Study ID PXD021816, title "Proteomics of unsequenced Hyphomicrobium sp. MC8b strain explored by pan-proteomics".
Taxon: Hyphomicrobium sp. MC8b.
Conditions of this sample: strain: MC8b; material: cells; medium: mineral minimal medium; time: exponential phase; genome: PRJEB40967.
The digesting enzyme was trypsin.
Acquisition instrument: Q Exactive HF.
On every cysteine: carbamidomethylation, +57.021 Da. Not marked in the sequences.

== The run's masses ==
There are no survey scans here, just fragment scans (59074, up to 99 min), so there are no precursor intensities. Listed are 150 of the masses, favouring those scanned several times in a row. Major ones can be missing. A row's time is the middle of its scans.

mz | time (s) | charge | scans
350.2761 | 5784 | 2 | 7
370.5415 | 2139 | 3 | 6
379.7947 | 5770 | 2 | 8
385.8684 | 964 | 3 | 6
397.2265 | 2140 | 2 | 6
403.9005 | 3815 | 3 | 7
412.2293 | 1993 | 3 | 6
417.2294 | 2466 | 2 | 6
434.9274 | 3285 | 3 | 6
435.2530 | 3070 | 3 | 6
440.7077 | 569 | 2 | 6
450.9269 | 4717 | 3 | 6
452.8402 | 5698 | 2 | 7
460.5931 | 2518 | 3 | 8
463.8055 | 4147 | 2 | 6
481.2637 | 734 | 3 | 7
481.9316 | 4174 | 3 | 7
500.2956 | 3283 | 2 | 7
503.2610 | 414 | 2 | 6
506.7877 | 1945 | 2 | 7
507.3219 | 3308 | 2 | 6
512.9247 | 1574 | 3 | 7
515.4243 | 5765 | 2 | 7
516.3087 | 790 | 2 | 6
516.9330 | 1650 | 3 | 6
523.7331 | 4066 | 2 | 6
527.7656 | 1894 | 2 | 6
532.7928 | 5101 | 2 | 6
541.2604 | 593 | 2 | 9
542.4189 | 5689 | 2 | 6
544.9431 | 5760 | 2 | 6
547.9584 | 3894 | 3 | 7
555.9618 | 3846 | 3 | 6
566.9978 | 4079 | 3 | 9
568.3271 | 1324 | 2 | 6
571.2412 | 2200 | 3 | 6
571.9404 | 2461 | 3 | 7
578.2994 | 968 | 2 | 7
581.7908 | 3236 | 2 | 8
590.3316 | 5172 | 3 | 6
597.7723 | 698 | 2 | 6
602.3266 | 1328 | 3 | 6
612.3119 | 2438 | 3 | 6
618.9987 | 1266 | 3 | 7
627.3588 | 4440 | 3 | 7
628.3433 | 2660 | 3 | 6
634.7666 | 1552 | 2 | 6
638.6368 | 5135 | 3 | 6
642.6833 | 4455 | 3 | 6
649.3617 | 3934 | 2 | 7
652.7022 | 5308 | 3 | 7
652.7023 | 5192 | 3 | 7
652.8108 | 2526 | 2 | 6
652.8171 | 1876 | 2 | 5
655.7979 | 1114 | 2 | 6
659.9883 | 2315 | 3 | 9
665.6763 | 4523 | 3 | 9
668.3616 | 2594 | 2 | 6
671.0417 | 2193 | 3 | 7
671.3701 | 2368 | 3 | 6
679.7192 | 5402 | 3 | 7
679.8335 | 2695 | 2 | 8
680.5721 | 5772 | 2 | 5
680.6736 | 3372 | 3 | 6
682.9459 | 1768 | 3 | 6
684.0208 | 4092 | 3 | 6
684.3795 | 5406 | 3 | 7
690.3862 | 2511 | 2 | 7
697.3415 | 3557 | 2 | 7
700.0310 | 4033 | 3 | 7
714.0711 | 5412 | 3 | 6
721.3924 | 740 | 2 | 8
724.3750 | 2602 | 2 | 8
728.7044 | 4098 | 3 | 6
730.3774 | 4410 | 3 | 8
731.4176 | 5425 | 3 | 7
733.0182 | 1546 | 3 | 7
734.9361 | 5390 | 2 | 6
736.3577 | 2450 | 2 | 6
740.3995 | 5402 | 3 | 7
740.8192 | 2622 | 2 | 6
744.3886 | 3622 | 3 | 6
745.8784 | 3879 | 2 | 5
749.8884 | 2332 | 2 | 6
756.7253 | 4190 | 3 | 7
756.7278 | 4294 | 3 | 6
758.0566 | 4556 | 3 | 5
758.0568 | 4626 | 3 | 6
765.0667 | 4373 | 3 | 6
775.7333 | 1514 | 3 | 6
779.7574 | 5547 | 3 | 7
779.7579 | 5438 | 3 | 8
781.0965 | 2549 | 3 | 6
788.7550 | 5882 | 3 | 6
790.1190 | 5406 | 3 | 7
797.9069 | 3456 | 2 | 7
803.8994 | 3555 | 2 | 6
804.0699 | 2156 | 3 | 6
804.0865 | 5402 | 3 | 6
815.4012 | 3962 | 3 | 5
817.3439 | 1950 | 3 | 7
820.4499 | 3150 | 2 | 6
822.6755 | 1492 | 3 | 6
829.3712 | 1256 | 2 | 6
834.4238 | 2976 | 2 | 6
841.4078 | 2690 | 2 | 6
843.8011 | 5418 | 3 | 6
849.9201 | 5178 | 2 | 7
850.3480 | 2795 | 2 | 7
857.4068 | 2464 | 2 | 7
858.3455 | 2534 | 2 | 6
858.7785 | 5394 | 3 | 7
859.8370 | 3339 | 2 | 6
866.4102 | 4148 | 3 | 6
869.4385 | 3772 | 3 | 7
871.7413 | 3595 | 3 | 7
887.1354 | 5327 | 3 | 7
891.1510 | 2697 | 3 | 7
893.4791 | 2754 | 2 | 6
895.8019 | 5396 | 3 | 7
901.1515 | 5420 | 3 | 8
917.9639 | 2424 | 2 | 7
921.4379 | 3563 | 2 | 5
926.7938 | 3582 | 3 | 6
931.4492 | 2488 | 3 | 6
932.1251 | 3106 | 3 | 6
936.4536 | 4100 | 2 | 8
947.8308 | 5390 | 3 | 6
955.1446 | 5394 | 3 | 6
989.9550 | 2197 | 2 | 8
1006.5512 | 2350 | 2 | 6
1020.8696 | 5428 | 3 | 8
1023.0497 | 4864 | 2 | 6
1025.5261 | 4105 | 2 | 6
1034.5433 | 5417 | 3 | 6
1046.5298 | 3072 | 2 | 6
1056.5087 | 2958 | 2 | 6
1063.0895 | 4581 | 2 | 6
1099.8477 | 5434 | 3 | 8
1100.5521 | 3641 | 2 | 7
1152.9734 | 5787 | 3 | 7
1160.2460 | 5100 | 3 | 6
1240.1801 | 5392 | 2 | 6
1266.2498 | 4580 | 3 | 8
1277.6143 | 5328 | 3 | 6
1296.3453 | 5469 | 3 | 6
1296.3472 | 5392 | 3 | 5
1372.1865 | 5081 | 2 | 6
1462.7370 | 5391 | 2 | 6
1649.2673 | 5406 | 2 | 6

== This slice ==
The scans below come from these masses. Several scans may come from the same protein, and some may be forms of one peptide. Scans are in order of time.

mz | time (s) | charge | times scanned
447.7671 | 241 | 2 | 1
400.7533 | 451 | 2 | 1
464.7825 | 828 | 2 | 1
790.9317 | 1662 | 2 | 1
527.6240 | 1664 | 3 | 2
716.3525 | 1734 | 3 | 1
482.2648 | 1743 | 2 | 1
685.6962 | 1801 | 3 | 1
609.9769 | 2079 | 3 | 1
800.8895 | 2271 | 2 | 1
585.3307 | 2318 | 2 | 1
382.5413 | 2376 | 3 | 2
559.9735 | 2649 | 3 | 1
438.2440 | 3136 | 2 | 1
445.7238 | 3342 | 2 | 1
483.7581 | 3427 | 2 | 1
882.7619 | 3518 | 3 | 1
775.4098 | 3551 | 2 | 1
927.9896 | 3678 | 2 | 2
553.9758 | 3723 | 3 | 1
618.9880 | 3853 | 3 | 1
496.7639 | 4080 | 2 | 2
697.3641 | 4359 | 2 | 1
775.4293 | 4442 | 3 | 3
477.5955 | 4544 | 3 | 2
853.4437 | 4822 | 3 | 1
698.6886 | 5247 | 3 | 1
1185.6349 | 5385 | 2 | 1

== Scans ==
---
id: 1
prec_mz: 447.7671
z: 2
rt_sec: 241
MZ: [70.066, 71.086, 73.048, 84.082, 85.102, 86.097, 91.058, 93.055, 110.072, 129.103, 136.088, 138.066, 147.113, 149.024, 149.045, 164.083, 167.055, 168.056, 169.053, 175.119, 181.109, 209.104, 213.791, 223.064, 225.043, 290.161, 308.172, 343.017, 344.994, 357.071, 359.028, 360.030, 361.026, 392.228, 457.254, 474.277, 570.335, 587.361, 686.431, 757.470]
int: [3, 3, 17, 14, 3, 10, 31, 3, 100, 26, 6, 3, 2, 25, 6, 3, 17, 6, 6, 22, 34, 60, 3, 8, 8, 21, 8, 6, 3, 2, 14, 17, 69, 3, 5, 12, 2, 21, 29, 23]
Labelled peaks:
imm(K-NH3) 84.08
imm(L/I) 86.10
imm(H) 110.07
y1 175.12
a2 181.11
b2 209.10
b3-H2O 290.16
b3 308.17
y5-NH3 457.25
y5 474.28
y6-NH3 570.34
y6 587.36
y7 686.43
y8 757.47
First choice: HAVLGGGKR
Est. probability: 99%
Source protein: Probable farnesyl diphosphate synthase (SAMN04488557_2768, A0A1I7NQ39, Hyphomicrobium facile)

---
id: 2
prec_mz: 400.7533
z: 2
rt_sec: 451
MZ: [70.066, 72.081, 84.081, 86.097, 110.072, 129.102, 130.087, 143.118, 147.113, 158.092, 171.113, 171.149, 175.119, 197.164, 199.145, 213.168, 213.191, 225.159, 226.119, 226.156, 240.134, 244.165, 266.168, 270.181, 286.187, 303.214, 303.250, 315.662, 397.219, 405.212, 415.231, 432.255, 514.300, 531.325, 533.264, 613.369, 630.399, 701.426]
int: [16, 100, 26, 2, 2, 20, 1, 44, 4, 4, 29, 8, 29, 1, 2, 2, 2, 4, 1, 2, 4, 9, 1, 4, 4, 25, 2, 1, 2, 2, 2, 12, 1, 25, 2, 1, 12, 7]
Labelled peaks:
imm(V) 72.08
imm(K-NH3) 84.08
a2 143.12
y1-NH3 158.09
b2 171.11
VV-CO internal 171.15
y1 175.12
VV internal 199.15
y4^2 266.17
b3 270.18
y2-NH3 286.19
y2 303.21
y3-NH3 415.23
y3 432.26
y4-NH3 514.30
y4 531.33
y5-NH3 613.37
y5 630.40
y6 701.43
First choice: VAVVEKR
Est. probability: 99%
Source protein: Dihydrolipoyl dehydrogenase (SAMN04488557_3216, A0A1I7NS93, Hyphomicrobium facile)

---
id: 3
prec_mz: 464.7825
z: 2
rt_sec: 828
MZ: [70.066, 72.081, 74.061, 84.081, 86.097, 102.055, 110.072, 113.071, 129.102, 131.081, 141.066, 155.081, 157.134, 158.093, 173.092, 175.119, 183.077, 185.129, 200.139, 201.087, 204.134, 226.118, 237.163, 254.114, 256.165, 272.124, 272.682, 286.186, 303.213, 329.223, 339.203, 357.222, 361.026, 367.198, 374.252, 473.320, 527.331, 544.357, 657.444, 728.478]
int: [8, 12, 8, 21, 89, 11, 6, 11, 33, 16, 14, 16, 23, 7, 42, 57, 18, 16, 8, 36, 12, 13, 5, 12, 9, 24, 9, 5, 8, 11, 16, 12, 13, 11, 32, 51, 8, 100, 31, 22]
Labelled peaks:
imm(V) 72.08
imm(K-NH3) 84.08
imm(L/I) 86.10
a1 102.06
AL-CO internal 157.13
y1-NH3 158.09
a2 173.09
y1 175.12
b2-H2O 183.08
AL internal 185.13
AK internal 200.14
b2 201.09
y4^2 237.16
b3-H2O 254.11
AAL internal 256.17
b3 272.12
y5^2 272.68
y2-NH3 286.19
y2 303.21
y6^2 329.22
y3-NH3 357.22
b4-H2O 367.20
y3 374.25
y4 473.32
y5-NH3 527.33
y5 544.36
y6 657.44
y7 728.48
First choice: EAALAVAKR
Est. probability: 99%
Source protein: Dihydrolipoyl dehydrogenase (SAMN04488557_3216, A0A1I7NS93, Hyphomicrobium facile)

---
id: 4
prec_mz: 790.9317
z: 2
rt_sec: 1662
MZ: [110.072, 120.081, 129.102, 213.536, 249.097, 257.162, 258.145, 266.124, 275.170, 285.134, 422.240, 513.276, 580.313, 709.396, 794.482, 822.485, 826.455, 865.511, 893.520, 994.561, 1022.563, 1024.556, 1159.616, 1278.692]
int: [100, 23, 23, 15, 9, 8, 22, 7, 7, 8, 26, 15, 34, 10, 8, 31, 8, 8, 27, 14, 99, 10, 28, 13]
Labelled peaks:
imm(H) 110.07
imm(F) 120.08
y1-H2O 129.10
y2-H2O 257.16
y2-NH3 258.15
y2 275.17
HF internal 285.13
y3 422.24
b4 513.28
b10^2 580.31
b6 709.40
a7 794.48
b7 822.49
b8 893.52
a9 994.56
b9 1022.56
b10 1159.62
First choice: RVEQPVLAEHFQK
Est. probability: 99%
Source protein: DNA polymerase III subunit gamma/tau (dnaX, A0A1I7MVL8, Hyphomicrobium facile)

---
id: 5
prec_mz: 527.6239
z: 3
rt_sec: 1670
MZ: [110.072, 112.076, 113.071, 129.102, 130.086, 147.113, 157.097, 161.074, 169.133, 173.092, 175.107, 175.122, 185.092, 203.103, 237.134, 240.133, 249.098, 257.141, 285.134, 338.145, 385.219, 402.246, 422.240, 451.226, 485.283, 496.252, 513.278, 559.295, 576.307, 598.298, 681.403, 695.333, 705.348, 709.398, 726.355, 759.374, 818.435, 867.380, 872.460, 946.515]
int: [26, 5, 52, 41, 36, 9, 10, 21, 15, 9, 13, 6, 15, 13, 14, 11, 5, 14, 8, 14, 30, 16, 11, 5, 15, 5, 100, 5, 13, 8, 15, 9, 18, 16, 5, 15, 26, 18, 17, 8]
Same neutral mass as scan 4, at another charge and at about the same time. Recurring here: that scan's b4, b6 and y3.
Labelled peaks:
imm(H) 110.07
y1-H2O 129.10
y1-NH3 130.09
y1 147.11
b4^2 257.14
HF internal 285.13
AEH internal 338.15
b3 385.22
y3 422.24
LAEH internal 451.23
a4 485.28
b4-NH3 496.25
b4 513.28
y4 559.30
a6 681.40
b6 709.40
y6 759.37
y7 872.46
First choice: RVEQPVLAEHFQK
Est. probability: 99%
Source protein: DNA polymerase III subunit gamma/tau (dnaX, A0A1I7MVL8, Hyphomicrobium facile)

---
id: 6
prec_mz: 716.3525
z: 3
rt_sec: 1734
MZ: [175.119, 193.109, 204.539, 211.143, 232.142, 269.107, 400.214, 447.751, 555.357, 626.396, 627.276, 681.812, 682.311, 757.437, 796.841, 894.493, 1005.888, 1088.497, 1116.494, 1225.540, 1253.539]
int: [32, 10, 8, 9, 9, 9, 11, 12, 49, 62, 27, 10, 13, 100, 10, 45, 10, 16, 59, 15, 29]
Labelled peaks:
y1 175.12
PI internal 211.14
y2 232.14
HM internal 269.11
y8^2 447.75
y5 555.36
y6 626.40
b10^2 627.28
y7 757.44
b13^2 796.84
y8 894.49
a9 1088.50
b9 1116.49
b10 1253.54
First choice: GIRFESHCEHHMAPIIGR
Est. probability: 90%
Source protein: GTP cyclohydrolase 1 (folE, A0A1I7MVL9, Hyphomicrobium facile)

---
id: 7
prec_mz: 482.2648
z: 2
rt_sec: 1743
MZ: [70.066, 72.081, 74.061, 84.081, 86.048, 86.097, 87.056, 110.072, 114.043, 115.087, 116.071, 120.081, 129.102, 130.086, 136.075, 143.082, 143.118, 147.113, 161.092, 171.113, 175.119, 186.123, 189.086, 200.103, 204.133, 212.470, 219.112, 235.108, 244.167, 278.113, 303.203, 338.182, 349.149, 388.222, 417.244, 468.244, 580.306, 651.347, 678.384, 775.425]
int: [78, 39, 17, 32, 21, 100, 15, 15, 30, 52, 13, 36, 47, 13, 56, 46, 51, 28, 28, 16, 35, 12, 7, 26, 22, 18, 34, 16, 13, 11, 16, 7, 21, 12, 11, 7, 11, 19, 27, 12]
Labelled peaks:
imm(V) 72.08
imm(K-NH3) 84.08
imm(L/I) 86.10
imm(N) 87.06
a2 115.09
y1-H2O 129.10
y1-NH3 130.09
imm(Y) 136.08
b2 143.08
GI-CO internal 143.12
y1 147.11
GI internal 171.11
y2-H2O 186.12
b3 200.10
y2 204.13
AY internal 235.11
YN internal 278.11
y3 303.20
AYN internal 349.15
y4 417.24
y5 580.31
y6 651.35
First choice: AAGIAYNVGK
Est. probability: 99%
Source protein: Dihydrolipoyl dehydrogenase (SAMN04488557_3216, A0A1I7NS93, Hyphomicrobium facile)

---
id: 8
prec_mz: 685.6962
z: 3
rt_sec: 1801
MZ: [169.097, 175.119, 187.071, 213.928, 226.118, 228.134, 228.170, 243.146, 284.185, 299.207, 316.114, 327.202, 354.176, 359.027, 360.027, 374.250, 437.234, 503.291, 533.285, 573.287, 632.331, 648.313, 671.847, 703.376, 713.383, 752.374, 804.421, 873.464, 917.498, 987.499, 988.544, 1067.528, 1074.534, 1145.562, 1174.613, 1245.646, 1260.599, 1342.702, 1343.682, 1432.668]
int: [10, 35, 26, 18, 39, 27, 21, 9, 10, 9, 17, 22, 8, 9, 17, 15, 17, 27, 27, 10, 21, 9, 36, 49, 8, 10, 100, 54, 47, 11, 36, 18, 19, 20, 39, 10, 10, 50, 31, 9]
Labelled peaks: none made
First choice: no reliable match

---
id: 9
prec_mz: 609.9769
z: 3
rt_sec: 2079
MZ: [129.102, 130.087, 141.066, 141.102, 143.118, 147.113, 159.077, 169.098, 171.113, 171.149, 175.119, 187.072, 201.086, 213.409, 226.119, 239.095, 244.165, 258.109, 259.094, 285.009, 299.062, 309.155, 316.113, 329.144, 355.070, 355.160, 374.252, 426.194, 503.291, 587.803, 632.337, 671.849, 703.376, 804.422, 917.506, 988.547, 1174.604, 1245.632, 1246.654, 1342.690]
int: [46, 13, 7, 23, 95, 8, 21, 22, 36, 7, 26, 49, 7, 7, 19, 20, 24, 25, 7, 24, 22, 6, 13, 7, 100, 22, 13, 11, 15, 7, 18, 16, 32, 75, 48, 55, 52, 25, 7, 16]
Labelled peaks:
PA-CO internal 141.10
a2 143.12
GE-CO internal 159.08
PA internal 169.10
b2 171.11
y1 175.12
GE internal 187.07
GE[+14.0157] internal 201.09
PAG internal 226.12
GE[+14.0157]G internal 258.11
EE internal 259.09
GEE internal 316.11
AGE[+14.0157]G internal 329.14
EPAG internal 355.16
y3 374.25
y4 503.29
y11^2 587.80
y5 632.34
y13^2 671.85
y6 703.38
y7 804.42
y8 917.51
y11 1174.60
y12 1245.63
y13 1342.69
First choice: AVGEEPAGE[+14.0157]GLTAEEKAR
Est. probability: 50%
Competing matches: other (50%)
Source protein: DNA polymerase III subunit gamma/tau (dnaX, A0A1I7MVL8, Hyphomicrobium facile), if the peptide is right

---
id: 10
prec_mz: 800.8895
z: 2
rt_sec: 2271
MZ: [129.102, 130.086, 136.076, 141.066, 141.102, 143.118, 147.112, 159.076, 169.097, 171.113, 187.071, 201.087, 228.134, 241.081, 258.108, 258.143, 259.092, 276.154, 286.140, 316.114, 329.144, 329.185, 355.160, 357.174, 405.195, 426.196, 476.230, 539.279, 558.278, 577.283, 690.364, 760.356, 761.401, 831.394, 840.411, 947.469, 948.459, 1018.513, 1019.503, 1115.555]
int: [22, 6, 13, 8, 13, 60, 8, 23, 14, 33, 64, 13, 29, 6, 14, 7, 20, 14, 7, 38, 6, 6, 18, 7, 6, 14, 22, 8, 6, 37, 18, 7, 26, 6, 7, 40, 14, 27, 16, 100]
Labelled peaks:
y1-H2O 129.10
y1-NH3 130.09
PA-CO internal 141.10
a2 143.12
y1 147.11
GE-CO internal 159.08
PA internal 169.10
b2 171.11
GE internal 187.07
GE[+14.0157] internal 201.09
b3 228.13
EE-H2O internal 241.08
GE[+14.0157]G internal 258.11
y2-H2O 258.14
EE internal 259.09
y2 276.15
VGE internal 286.14
GEE internal 316.11
AGE[+14.0157]G internal 329.14
EPAG internal 355.16
b4 357.17
y3 405.20
PAGE[+14.0157]G internal 426.20
y4 476.23
PAGE[+14.0157]GL internal 539.28
y11^2 558.28
y5 577.28
y6 690.36
y9 947.47
y10 1018.51
y11 1115.56
First choice: AVGEEPAGE[+14.0157]GLTAEEK
Est. probability: 35%
Competing matches: other (65%)
Source protein: DNA polymerase III subunit gamma/tau (dnaX, A0A1I7MVL8, Hyphomicrobium facile), if the peptide is right

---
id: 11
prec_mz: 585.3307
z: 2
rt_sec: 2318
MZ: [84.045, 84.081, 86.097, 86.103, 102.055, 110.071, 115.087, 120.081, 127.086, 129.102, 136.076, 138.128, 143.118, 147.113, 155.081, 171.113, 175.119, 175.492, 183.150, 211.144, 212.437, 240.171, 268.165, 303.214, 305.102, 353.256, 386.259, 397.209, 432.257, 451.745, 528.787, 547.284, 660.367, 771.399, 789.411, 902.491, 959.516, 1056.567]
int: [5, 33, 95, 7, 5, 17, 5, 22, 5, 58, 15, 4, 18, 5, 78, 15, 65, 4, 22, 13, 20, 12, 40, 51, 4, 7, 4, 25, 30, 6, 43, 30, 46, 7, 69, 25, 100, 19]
Labelled peaks:
imm(E-H2O) 84.05
imm(K-NH3) 84.08
imm(L/I) 86.10
imm(E) 102.06
PG-CO internal 127.09
GI-CO internal 143.12
PG internal 155.08
GI internal 171.11
y1 175.12
a2 183.15
b2 211.14
a3 240.17
b3 268.17
y2 303.21
PGIE internal 397.21
y3 432.26
y9^2 528.79
y4 547.28
y5 660.37
y6-H2O 771.40
y6 789.41
y7 902.49
y8 959.52
y9 1056.57
First choice: LPGIEIDEKR
Est. probability: 99%
Source protein: Dihydrolipoyl dehydrogenase (SAMN04488557_3216, A0A1I7NS93, Hyphomicrobium facile)

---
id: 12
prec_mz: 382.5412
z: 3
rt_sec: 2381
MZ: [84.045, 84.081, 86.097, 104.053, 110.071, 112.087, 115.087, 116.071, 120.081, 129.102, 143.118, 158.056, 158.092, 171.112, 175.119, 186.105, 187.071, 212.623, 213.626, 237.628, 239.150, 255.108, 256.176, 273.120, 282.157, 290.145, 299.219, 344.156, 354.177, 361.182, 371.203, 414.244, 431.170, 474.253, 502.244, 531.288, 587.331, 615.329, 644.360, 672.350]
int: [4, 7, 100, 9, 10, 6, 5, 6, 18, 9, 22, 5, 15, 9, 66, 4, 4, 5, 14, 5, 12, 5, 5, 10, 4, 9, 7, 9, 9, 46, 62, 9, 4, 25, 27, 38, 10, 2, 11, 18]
Labelled peaks:
imm(L/I) 86.10
imm(M) 104.05
imm(R-NH3) 112.09
b2-NH3^2 120.08
LG-CO internal 143.12
y1-NH3 158.09
LG internal 171.11
y1 175.12
b3^2 186.11
AD internal 187.07
b2-NH3 239.15
b2 256.18
y2-NH3 273.12
y2 290.15
y3-NH3 344.16
b3-NH3 354.18
y3 361.18
b3 371.20
b4 502.24
y5 531.29
a5 587.33
b5 615.33
b6 672.35
First choice: VRDMLGLADR
Est. probability: 99%
Source protein: DNA polymerase III subunit gamma/tau (dnaX, A0A1I7MVL8, Hyphomicrobium facile)

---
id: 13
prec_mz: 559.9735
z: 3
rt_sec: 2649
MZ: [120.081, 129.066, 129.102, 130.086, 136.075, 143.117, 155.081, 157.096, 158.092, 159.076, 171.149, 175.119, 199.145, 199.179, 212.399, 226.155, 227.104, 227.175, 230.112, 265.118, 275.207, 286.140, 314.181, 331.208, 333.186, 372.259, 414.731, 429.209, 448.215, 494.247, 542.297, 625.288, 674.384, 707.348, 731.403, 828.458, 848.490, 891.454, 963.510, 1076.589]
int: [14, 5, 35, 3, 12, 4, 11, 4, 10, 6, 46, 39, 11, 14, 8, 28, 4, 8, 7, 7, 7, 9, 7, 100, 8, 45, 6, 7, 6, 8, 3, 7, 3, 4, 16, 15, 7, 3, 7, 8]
Labelled peaks:
imm(F) 120.08
y1-H2O 129.10
y1-NH3 130.09
a2 171.15
b2 199.15
TGA internal 230.11
y2 275.21
y3 372.26
y7 848.49
y8 963.51
y9 1076.59
First choice: VVSSTGALDFT[+27.9949]TVPKK
Est. probability: 20%
Competing matches: VVSSTGALDFTT[+27.9949]VPKK (20%); other (60%)
Positional isomers that this scan does not fully resolve.
Source protein: Dihydrolipoyl dehydrogenase (SAMN04488557_3216, A0A1I7NS93, Hyphomicrobium facile), if the peptide is right

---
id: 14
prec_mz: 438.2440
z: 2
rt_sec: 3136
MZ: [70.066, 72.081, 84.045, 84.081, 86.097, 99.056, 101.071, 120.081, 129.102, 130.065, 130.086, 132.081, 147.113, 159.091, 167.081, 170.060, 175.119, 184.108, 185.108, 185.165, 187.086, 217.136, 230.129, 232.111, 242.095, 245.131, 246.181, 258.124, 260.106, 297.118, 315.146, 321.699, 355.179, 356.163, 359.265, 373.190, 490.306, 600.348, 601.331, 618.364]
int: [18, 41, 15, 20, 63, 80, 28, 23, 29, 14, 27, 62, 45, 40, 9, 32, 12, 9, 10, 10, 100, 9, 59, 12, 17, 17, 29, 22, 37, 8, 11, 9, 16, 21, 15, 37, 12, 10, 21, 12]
Labelled peaks:
imm(V) 72.08
imm(Q-NH3) 84.05
imm(K-NH3) 84.08
imm(L/I) 86.10
imm(Q) 101.07
y1-H2O 129.10
y1-NH3 130.09
y1 147.11
imm(W) 159.09
a2 230.13
y2 246.18
b2 258.12
y3 359.27
QML internal 373.19
y4 490.31
y5 618.36
First choice: AWQMLVK
Est. probability: 99%
Source protein: DNA polymerase III subunit gamma/tau (dnaX, A0A1I7MVL8, Hyphomicrobium facile)

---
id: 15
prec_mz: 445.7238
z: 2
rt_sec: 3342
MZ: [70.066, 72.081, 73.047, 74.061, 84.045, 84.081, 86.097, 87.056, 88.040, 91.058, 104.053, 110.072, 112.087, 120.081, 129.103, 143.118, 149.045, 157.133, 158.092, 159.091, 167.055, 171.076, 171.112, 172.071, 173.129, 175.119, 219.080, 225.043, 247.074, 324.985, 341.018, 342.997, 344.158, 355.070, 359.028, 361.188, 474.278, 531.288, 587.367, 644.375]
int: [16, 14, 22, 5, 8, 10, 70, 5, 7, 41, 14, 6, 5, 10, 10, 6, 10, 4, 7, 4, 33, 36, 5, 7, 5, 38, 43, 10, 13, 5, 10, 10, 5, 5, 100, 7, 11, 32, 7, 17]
Against scan 12, the neutral mass is about 255.17 Da lighter. Shared peaks include that scan's y1, y3 and y5. Shifted by that mass: that scan's b4 to 247.07 (b2 here).
Labelled peaks:
imm(L/I) 86.10
a1 88.04
imm(M) 104.05
imm(R-NH3) 112.09
y1-NH3 158.09
y1 175.12
a2 219.08
b2 247.07
y3-NH3 344.16
y3 361.19
y5 531.29
y6 644.38
First choice: DMLGLADR
Est. probability: 90%
Source protein: DNA polymerase III subunit gamma/tau (dnaX, A0A1I7MVL8, Hyphomicrobium facile)

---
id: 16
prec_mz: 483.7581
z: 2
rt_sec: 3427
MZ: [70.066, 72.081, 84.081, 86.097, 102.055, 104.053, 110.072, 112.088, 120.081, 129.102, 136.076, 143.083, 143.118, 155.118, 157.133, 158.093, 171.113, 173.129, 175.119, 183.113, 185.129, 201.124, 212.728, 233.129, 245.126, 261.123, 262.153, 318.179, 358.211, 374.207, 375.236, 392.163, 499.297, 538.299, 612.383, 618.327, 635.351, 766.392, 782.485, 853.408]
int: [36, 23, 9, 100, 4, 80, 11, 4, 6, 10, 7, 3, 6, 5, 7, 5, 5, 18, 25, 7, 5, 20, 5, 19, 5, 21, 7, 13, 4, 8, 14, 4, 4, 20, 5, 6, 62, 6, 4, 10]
Labelled peaks:
imm(P) 70.07
imm(L/I) 86.10
imm(M) 104.05
imm(R-NH3) 112.09
imm(Y) 136.08
y1-NH3 158.09
a2 173.13
y1 175.12
b2-H2O 183.11
b2 201.12
PY-CO internal 233.13
y2-NH3 245.13
PY internal 261.12
y2 262.15
y5^2 318.18
y3-NH3 358.21
PYL internal 374.21
y3 375.24
MPY internal 392.16
y4 538.30
y5-NH3 618.33
y5 635.35
y6 766.39
First choice: LSMPYLSR
Est. probability: 99%
Source protein: DNA polymerase III subunit gamma/tau (dnaX, A0A1I7MVL8, Hyphomicrobium facile)

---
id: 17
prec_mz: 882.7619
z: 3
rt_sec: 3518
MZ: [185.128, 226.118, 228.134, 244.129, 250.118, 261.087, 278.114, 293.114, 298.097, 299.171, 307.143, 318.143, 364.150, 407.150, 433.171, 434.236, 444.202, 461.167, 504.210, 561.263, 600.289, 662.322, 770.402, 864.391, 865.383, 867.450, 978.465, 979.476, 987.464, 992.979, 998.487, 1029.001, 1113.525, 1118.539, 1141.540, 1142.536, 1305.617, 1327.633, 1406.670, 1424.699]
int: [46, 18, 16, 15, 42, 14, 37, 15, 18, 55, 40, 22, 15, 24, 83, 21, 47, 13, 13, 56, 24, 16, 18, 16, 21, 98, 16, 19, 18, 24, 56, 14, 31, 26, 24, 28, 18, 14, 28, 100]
Labelled peaks:
b2 185.13
LN internal 228.13
DK internal 244.13
NY-CO internal 250.12
NY internal 278.11
YE internal 293.11
HC internal 298.10
b3 299.17
y2 307.14
P[+15.9949]GF internal 318.14
YEA internal 364.15
P[+15.9949]GFD internal 433.17
y8^2 434.24
y3 444.20
P[+15.9949]GFDK internal 561.26
y5 600.29
b6 662.32
y7 770.40
y8 867.45
y18^2 992.98
y9 998.49
y10 1113.53
y12 1327.63
y13-H2O 1406.67
y13 1424.70
First choice: ALNYEAP[+15.9949]GFDKPTIDMPGLGVHCK
Est. probability: 99%
Source protein: a variant or close relative of DNA polymerase III subunit gamma/tau (dnaX, A0A1I7MVL8, Hyphomicrobium facile)

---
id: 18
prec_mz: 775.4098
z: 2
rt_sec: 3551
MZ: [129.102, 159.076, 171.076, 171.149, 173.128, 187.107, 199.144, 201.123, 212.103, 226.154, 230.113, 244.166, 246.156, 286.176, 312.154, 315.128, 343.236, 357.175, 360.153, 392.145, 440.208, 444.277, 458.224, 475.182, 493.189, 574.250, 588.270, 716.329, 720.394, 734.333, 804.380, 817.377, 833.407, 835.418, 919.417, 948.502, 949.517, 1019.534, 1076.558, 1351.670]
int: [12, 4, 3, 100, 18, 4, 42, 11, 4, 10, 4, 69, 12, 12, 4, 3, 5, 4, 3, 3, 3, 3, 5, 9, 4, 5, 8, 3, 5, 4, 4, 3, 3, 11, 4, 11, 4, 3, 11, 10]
Labelled peaks:
y1-H2O 129.10
TG internal 159.08
a2 171.15
TV-CO internal 173.13
VS internal 187.11
b2 199.14
TV internal 201.12
TGA-H2O internal 212.10
y2-H2O 226.15
TGA internal 230.11
y2 244.17
b3 286.18
y3 343.24
GALD internal 357.18
DFT[+27.9949] internal 392.15
y4 444.28
DFT[+27.9949]T internal 493.19
y6 720.39
y7 835.42
y8 948.50
y9 1019.53
y10 1076.56
y13 1351.67
First choice: VVSSTGALDFT[+27.9949]TVPK
Est. probability: 80%
Competing matches: VVSSTGALDFTT[+27.9949]VPK (10%)
Positional isomers that this scan does not fully resolve.
Source protein: Dihydrolipoyl dehydrogenase (SAMN04488557_3216, A0A1I7NS93, Hyphomicrobium facile)

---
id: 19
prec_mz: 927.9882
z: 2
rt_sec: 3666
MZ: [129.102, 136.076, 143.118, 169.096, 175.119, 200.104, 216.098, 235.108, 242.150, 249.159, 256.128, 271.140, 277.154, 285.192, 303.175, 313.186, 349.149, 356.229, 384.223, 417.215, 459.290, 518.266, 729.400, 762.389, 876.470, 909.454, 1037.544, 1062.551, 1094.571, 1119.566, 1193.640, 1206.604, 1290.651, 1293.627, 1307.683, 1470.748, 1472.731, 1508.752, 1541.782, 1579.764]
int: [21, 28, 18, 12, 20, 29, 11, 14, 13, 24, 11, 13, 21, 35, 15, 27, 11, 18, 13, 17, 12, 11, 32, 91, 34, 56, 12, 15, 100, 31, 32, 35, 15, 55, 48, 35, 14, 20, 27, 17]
Labelled peaks:
imm(Y) 136.08
y1 175.12
b3 200.10
AY internal 235.11
AGI internal 242.15
NVG internal 271.14
a4 285.19
b4 313.19
AYN internal 349.15
a5 356.23
b5 384.22
y4 417.22
y5 518.27
y7 762.39
y8 909.45
y9 1037.54
y10 1094.57
y11 1193.64
y12-NH3 1290.65
y12 1307.68
y13 1470.75
y14 1541.78
First choice: AAGIAYNVGKFPFTANGR selected as M+1
Est. probability: 99%
Source protein: Dihydrolipoyl dehydrogenase (SAMN04488557_3216, A0A1I7NS93, Hyphomicrobium facile)

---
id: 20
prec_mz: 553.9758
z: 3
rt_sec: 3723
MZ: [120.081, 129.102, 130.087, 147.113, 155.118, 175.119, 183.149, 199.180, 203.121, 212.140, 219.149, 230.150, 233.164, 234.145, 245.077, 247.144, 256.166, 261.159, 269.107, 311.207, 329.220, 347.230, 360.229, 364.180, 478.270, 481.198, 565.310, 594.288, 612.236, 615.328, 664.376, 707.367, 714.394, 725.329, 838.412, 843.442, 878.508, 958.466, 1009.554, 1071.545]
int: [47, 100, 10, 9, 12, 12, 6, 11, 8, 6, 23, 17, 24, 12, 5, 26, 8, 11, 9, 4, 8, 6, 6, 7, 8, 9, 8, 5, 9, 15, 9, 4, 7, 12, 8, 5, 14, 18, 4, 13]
Labelled peaks:
imm(F) 120.08
y1-H2O 129.10
y1-NH3 130.09
y1 147.11
b2-H2O 212.14
b2 230.15
y2 234.15
b3-H2O 311.21
b3 329.22
y3 347.23
VFL internal 360.23
y4 478.27
y5 615.33
y6 714.39
y7 843.44
y8 958.47
y9 1071.55
First choice: TKVFLIDEVHMLSK
Est. probability: 50%
Competing matches: TKVFIIDEVHMLSK (50%)
I/L variants: identical fragment masses.
Source protein: DNA polymerase III subunit gamma/tau (dnaX, A0A1I7MVL8, Hyphomicrobium facile)

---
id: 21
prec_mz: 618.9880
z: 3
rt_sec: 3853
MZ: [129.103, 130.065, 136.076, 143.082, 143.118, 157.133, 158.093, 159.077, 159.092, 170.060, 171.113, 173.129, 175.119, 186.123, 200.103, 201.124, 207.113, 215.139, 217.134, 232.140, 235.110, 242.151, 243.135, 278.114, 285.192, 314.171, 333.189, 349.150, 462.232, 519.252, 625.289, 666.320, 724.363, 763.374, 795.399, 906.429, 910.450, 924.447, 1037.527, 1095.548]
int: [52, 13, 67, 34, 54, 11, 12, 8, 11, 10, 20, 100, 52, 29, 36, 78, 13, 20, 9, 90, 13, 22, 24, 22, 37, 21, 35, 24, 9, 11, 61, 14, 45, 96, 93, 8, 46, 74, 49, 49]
Against scan 7, this peptide measures about 891.43 Da heavier. Recurring here: scan 7's b2 and b3. Moved by the same mass: scan 7's y2 to 1095.55 (y10 here).
Labelled peaks:
imm(Y) 136.08
b2 143.08
y1-NH3 158.09
y1 175.12
b3 200.10
y2 232.14
AGI internal 242.15
VGK internal 285.19
AYN internal 349.15
IAYN internal 462.23
y5 519.25
y6 666.32
y7 763.37
y8 910.45
y10 1095.55
First choice: AAGIAYNVGKFPFTAN[+0.9840]GR
Est. probability: 98%
Source protein: Dihydrolipoyl dehydrogenase (SAMN04488557_3216, A0A1I7NS93, Hyphomicrobium facile)

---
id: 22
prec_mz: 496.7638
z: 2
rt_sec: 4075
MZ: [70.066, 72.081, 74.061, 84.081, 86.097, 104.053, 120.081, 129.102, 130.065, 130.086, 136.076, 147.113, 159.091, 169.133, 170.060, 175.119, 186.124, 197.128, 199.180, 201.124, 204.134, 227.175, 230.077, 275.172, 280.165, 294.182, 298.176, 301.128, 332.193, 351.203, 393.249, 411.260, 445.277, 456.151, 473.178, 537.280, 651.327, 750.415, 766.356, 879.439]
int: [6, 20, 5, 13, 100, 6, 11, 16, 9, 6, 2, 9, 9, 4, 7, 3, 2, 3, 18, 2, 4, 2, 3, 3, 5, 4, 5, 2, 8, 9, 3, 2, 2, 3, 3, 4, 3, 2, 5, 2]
Labelled peaks:
imm(K-NH3) 84.08
imm(L/I) 86.10
imm(F) 120.08
y1-H2O 129.10
y1-NH3 130.09
y1 147.11
imm(W) 159.09
a2 199.18
b2 227.18
DN internal 230.08
y2 294.18
NW internal 301.13
y3 351.20
DNWG internal 473.18
y4 537.28
y5 651.33
y6 766.36
y7 879.44
First choice: LLDNWGFK
Est. probability: 99%
Probably mixed in: KVPVTIVTGFLGAGK [z=3] - y2 204.13, y3 275.17, y4 332.19, y5 445.28, y8 750.42

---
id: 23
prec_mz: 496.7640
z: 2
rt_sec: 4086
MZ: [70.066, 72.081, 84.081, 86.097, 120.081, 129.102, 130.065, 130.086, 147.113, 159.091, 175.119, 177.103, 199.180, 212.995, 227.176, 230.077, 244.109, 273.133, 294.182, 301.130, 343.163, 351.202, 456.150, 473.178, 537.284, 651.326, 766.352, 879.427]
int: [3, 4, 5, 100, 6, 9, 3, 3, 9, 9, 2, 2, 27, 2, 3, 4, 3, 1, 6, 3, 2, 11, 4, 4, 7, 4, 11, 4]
The same precursor as scan 22 and at about the same time. The peaks in common include scan 22's b2, y1, y2, y3, y4, y5, y6 and y7.
Labelled peaks:
imm(K-NH3) 84.08
imm(L/I) 86.10
imm(F) 120.08
y1-H2O 129.10
y1-NH3 130.09
y1 147.11
imm(W) 159.09
a2 199.18
b2 227.18
DN internal 230.08
WG internal 244.11
NW-CO internal 273.13
y2 294.18
NW internal 301.13
LDN internal 343.16
y3 351.20
DNWG internal 473.18
y4 537.28
y5 651.33
y6 766.35
y7 879.43
First choice: LLDNWGFK
Est. probability: 99%

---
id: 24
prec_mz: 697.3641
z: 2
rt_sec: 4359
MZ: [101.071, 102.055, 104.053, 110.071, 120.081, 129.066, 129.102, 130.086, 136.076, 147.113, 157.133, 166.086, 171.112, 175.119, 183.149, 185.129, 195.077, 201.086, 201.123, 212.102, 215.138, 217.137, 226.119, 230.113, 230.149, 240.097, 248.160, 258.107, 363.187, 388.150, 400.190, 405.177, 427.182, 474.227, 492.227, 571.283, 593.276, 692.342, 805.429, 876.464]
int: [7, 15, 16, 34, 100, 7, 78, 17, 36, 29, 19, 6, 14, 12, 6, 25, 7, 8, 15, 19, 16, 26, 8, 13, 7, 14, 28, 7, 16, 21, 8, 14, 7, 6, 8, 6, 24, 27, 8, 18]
Labelled peaks:
a1 101.07
imm(E) 102.06
imm(F) 120.08
y1-H2O 129.10
y1-NH3 130.09
y1 147.11
LA-CO internal 157.13
LA internal 185.13
VT internal 201.12
a2 230.11
y2-H2O 230.15
b2-H2O 240.10
y2 248.16
b2 258.11
y3 363.19
b3-NH3 388.15
b3 405.18
y4 492.23
b5-H2O 571.28
y5 593.28
y6 692.34
y7 805.43
y8 876.46
First choice: QEFLAIVTEDTK
Est. probability: 99%
Source protein: GTP cyclohydrolase 1 (folE, A0A1I7MVL9, Hyphomicrobium facile)

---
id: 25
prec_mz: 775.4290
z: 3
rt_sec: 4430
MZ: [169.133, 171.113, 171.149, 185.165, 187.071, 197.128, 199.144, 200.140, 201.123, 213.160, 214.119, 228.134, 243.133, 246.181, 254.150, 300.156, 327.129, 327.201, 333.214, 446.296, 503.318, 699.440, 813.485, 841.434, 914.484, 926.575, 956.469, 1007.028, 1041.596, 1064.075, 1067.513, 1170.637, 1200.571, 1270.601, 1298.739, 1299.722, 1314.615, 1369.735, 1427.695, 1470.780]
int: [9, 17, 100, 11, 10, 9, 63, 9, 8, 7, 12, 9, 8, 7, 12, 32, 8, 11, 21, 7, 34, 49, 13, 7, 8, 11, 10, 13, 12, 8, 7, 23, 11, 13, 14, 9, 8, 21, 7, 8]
Labelled peaks: none made
First choice: no reliable match

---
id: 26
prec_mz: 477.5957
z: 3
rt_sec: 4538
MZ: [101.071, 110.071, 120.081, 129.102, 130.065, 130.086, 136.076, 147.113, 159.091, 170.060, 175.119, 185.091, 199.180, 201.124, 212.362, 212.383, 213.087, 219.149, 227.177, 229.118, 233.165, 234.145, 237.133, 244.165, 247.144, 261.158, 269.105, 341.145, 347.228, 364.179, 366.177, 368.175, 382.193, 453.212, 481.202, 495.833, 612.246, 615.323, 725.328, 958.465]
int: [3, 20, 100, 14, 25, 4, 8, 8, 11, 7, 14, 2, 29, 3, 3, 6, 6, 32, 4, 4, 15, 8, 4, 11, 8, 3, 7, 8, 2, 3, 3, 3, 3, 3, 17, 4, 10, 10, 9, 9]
Labelled peaks:
imm(H) 110.07
imm(F) 120.08
y1-H2O 129.10
y1-NH3 130.09
y1 147.11
LI-CO internal 199.18
LS internal 201.12
a2 219.15
LI internal 227.18
ID internal 229.12
FL-CO internal 233.17
y2 234.15
VH internal 237.13
b2 247.14
FL internal 261.16
HM internal 269.11
y3 347.23
EVH internal 366.18
VHM internal 368.18
HML internal 382.19
DEVH internal 481.20
y5 615.32
y8 958.47
First choice: VFLIDEVHMLSK
Est. probability: 50%
Competing matches: VFIIDEVHMLSK (50%)
I/L variants: identical fragment masses.
Source protein: DNA polymerase III subunit gamma/tau (dnaX, A0A1I7MVL8, Hyphomicrobium facile)

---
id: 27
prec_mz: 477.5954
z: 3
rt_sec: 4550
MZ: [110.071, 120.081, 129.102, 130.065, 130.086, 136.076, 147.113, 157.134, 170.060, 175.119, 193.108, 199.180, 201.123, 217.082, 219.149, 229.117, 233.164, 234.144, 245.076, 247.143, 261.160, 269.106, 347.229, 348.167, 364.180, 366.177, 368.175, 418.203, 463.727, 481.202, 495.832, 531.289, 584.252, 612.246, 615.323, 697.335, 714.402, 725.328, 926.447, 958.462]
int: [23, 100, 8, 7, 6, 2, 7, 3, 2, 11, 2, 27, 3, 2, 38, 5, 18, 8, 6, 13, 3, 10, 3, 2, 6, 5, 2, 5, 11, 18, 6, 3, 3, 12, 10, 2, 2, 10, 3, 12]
Labelled peaks:
imm(H) 110.07
imm(F) 120.08
y1-H2O 129.10
y1-NH3 130.09
y1 147.11
LS internal 201.12
DE-CO internal 217.08
a2 219.15
ID internal 229.12
FL-CO internal 233.16
y2 234.14
DE internal 245.08
b2 247.14
FL internal 261.16
HM internal 269.11
y3 347.23
EVH-H2O internal 348.17
EVH internal 366.18
VHM internal 368.18
DEVH internal 481.20
y5 615.32
y6 714.40
y8 958.46
First choice: VFLIDEVHMLSK
Est. probability: 50%
Competing matches: VFIIDEVHMLSK (50%)
I/L variants: identical fragment masses.
Source protein: DNA polymerase III subunit gamma/tau (dnaX, A0A1I7MVL8, Hyphomicrobium facile)

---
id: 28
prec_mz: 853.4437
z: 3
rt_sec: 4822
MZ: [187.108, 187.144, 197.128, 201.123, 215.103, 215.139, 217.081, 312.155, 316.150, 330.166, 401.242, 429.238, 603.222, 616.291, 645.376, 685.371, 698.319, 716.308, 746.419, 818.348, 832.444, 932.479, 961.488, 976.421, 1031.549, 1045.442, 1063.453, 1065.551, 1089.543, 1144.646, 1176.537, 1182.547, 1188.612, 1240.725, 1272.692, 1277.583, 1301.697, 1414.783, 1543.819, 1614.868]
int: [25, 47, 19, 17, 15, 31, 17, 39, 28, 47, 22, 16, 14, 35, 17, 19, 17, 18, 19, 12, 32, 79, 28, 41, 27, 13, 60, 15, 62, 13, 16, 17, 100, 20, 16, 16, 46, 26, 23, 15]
Labelled peaks:
DV-CO internal 187.11
a2 187.14
b2-H2O 197.13
DV internal 215.10
b2 215.14
TD internal 217.08
b3-H2O 312.16
TDV internal 316.15
b3 330.17
a4 401.24
b4 429.24
y6 685.37
y7 832.44
y8 961.49
y19^2 1065.55
y9 1089.54
y10 1188.61
y11 1301.70
y12 1414.78
y13 1543.82
y14 1614.87
First choice: ITDVLDADTAELIVQEFGHTSKR
Est. probability: 99%

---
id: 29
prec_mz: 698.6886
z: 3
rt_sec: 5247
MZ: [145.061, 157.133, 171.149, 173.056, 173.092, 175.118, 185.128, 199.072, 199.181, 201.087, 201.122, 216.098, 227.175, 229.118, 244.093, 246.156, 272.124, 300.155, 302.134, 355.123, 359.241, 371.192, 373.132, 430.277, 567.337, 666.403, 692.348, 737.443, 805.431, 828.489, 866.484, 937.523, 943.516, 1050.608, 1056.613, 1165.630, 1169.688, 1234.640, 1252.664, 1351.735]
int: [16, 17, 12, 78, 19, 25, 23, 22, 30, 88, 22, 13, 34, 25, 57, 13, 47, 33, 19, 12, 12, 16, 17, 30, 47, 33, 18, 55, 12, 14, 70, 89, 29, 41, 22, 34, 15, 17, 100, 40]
Labelled peaks:
a2 145.06
LA-CO internal 157.13
b2 173.06
AE-CO internal 173.09
y1 175.12
LA internal 185.13
AE internal 201.09
EV-CO internal 201.12
a3 216.10
EV internal 229.12
b3 244.09
y2 246.16
AEA internal 272.12
AEV internal 300.16
VSD internal 302.13
b4-H2O 355.12
y3 359.24
AAEV internal 371.19
b4 373.13
y4 430.28
y5 567.34
y6 666.40
y7 737.44
y8 866.48
y9 937.52
y10 1050.61
y11 1165.63
y12 1252.66
y13 1351.74
First choice: DGAEAAEVVSDLAEAVHAIAR
Est. probability: 99%
Source protein: DNA polymerase III subunit gamma/tau (dnaX, A0A1I7MVL8, Hyphomicrobium facile)

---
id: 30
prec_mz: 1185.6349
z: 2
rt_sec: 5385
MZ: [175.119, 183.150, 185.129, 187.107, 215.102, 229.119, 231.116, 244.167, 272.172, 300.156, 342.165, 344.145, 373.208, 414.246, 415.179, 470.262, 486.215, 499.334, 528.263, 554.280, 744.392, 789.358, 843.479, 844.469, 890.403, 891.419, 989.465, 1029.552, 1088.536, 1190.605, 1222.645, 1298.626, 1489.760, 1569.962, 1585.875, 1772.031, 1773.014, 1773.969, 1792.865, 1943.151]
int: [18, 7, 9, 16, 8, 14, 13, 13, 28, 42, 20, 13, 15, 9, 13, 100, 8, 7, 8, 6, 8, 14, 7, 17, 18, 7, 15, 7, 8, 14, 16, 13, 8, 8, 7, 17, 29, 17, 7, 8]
Labelled peaks: none made
First choice: unidentified

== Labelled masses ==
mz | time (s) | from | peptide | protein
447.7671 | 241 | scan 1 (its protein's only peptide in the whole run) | HAVLGGGKR | Probable farnesyl diphosphate synthase (A0A1I7NQ39) (rests on one peptide)
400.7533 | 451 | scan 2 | VAVVEKR | Dihydrolipoyl dehydrogenase (A0A1I7NS93)
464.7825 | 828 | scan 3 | EAALAVAKR | Dihydrolipoyl dehydrogenase (A0A1I7NS93)
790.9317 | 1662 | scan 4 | RVEQPVLAEHFQK | dnaX
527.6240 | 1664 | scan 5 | RVEQPVLAEHFQK | dnaX
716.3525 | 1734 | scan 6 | GIRFESHCEHHMAPIIGR | folE
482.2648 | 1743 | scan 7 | AAGIAYNVGK | Dihydrolipoyl dehydrogenase (A0A1I7NS93)
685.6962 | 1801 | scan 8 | unknown | -
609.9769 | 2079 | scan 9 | AVGEEPAGE[+14.0157]GLTAEEKAR (uncertain) | dnaX, if the peptide is right
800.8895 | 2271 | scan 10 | AVGEEPAGE[+14.0157]GLTAEEK (only a guess) | dnaX, if the peptide is right
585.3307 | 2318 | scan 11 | LPGIEIDEKR | Dihydrolipoyl dehydrogenase (A0A1I7NS93)
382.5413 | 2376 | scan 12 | VRDMLGLADR | dnaX
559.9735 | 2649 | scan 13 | VVSSTGALDFT[+27.9949]TVPKK (only a guess) | Dihydrolipoyl dehydrogenase (A0A1I7NS93), if the peptide is right
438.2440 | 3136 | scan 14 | AWQMLVK | dnaX
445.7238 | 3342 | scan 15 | DMLGLADR | dnaX
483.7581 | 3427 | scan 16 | LSMPYLSR | dnaX
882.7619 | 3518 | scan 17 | ALNYEAP[+15.9949]GFDKPTIDMPGLGVHCK | a variant or close relative of dnaX
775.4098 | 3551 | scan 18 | VVSSTGALDFT[+27.9949]TVPK (site uncertain) | Dihydrolipoyl dehydrogenase (A0A1I7NS93)
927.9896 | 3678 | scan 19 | AAGIAYNVGKFPFTANGR selected as M+1 | Dihydrolipoyl dehydrogenase (A0A1I7NS93)
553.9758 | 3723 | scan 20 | TKVFLIDEVHMLSK (I or L uncertain) | dnaX
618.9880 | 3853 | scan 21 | AAGIAYNVGKFPFTAN[+0.9840]GR | Dihydrolipoyl dehydrogenase (A0A1I7NS93)
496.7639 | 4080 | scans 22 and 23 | LLDNWGFK | -
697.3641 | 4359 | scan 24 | QEFLAIVTEDTK | folE
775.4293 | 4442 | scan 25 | unknown | -
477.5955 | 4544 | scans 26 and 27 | VFLIDEVHMLSK (I or L uncertain) | dnaX
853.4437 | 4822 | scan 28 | ITDVLDADTAELIVQEFGHTSKR | -
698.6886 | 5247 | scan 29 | DGAEAAEVVSDLAEAVHAIAR | dnaX
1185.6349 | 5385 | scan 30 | unknown | -

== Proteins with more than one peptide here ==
- Scans 2, 3, 7, 11, 18, 19 and 21: 6 peptides of Dihydrolipoyl dehydrogenase (SAMN04488557_3216, A0A1I7NS93, Hyphomicrobium facile). These scans cover residues 28-34, 149-173, 368-385 and 453-461 of its 465 residues. Scan 13 may belong here too.
- Scans 4, 5, 12, 14, 15, 16, 17, 20, 26, 27 and 29: 9 peptides of DNA polymerase III subunit gamma/tau (dnaX, A0A1I7MVL8, Hyphomicrobium facile) or of its close relatives. Scans 9 and 10 may belong here too.
- Scans 6 and 24: 2 peptides of GTP cyclohydrolase 1 (folE, A0A1I7MVL9, Hyphomicrobium facile). These scans cover residues 76-93 and 184-195 of its 197 residues.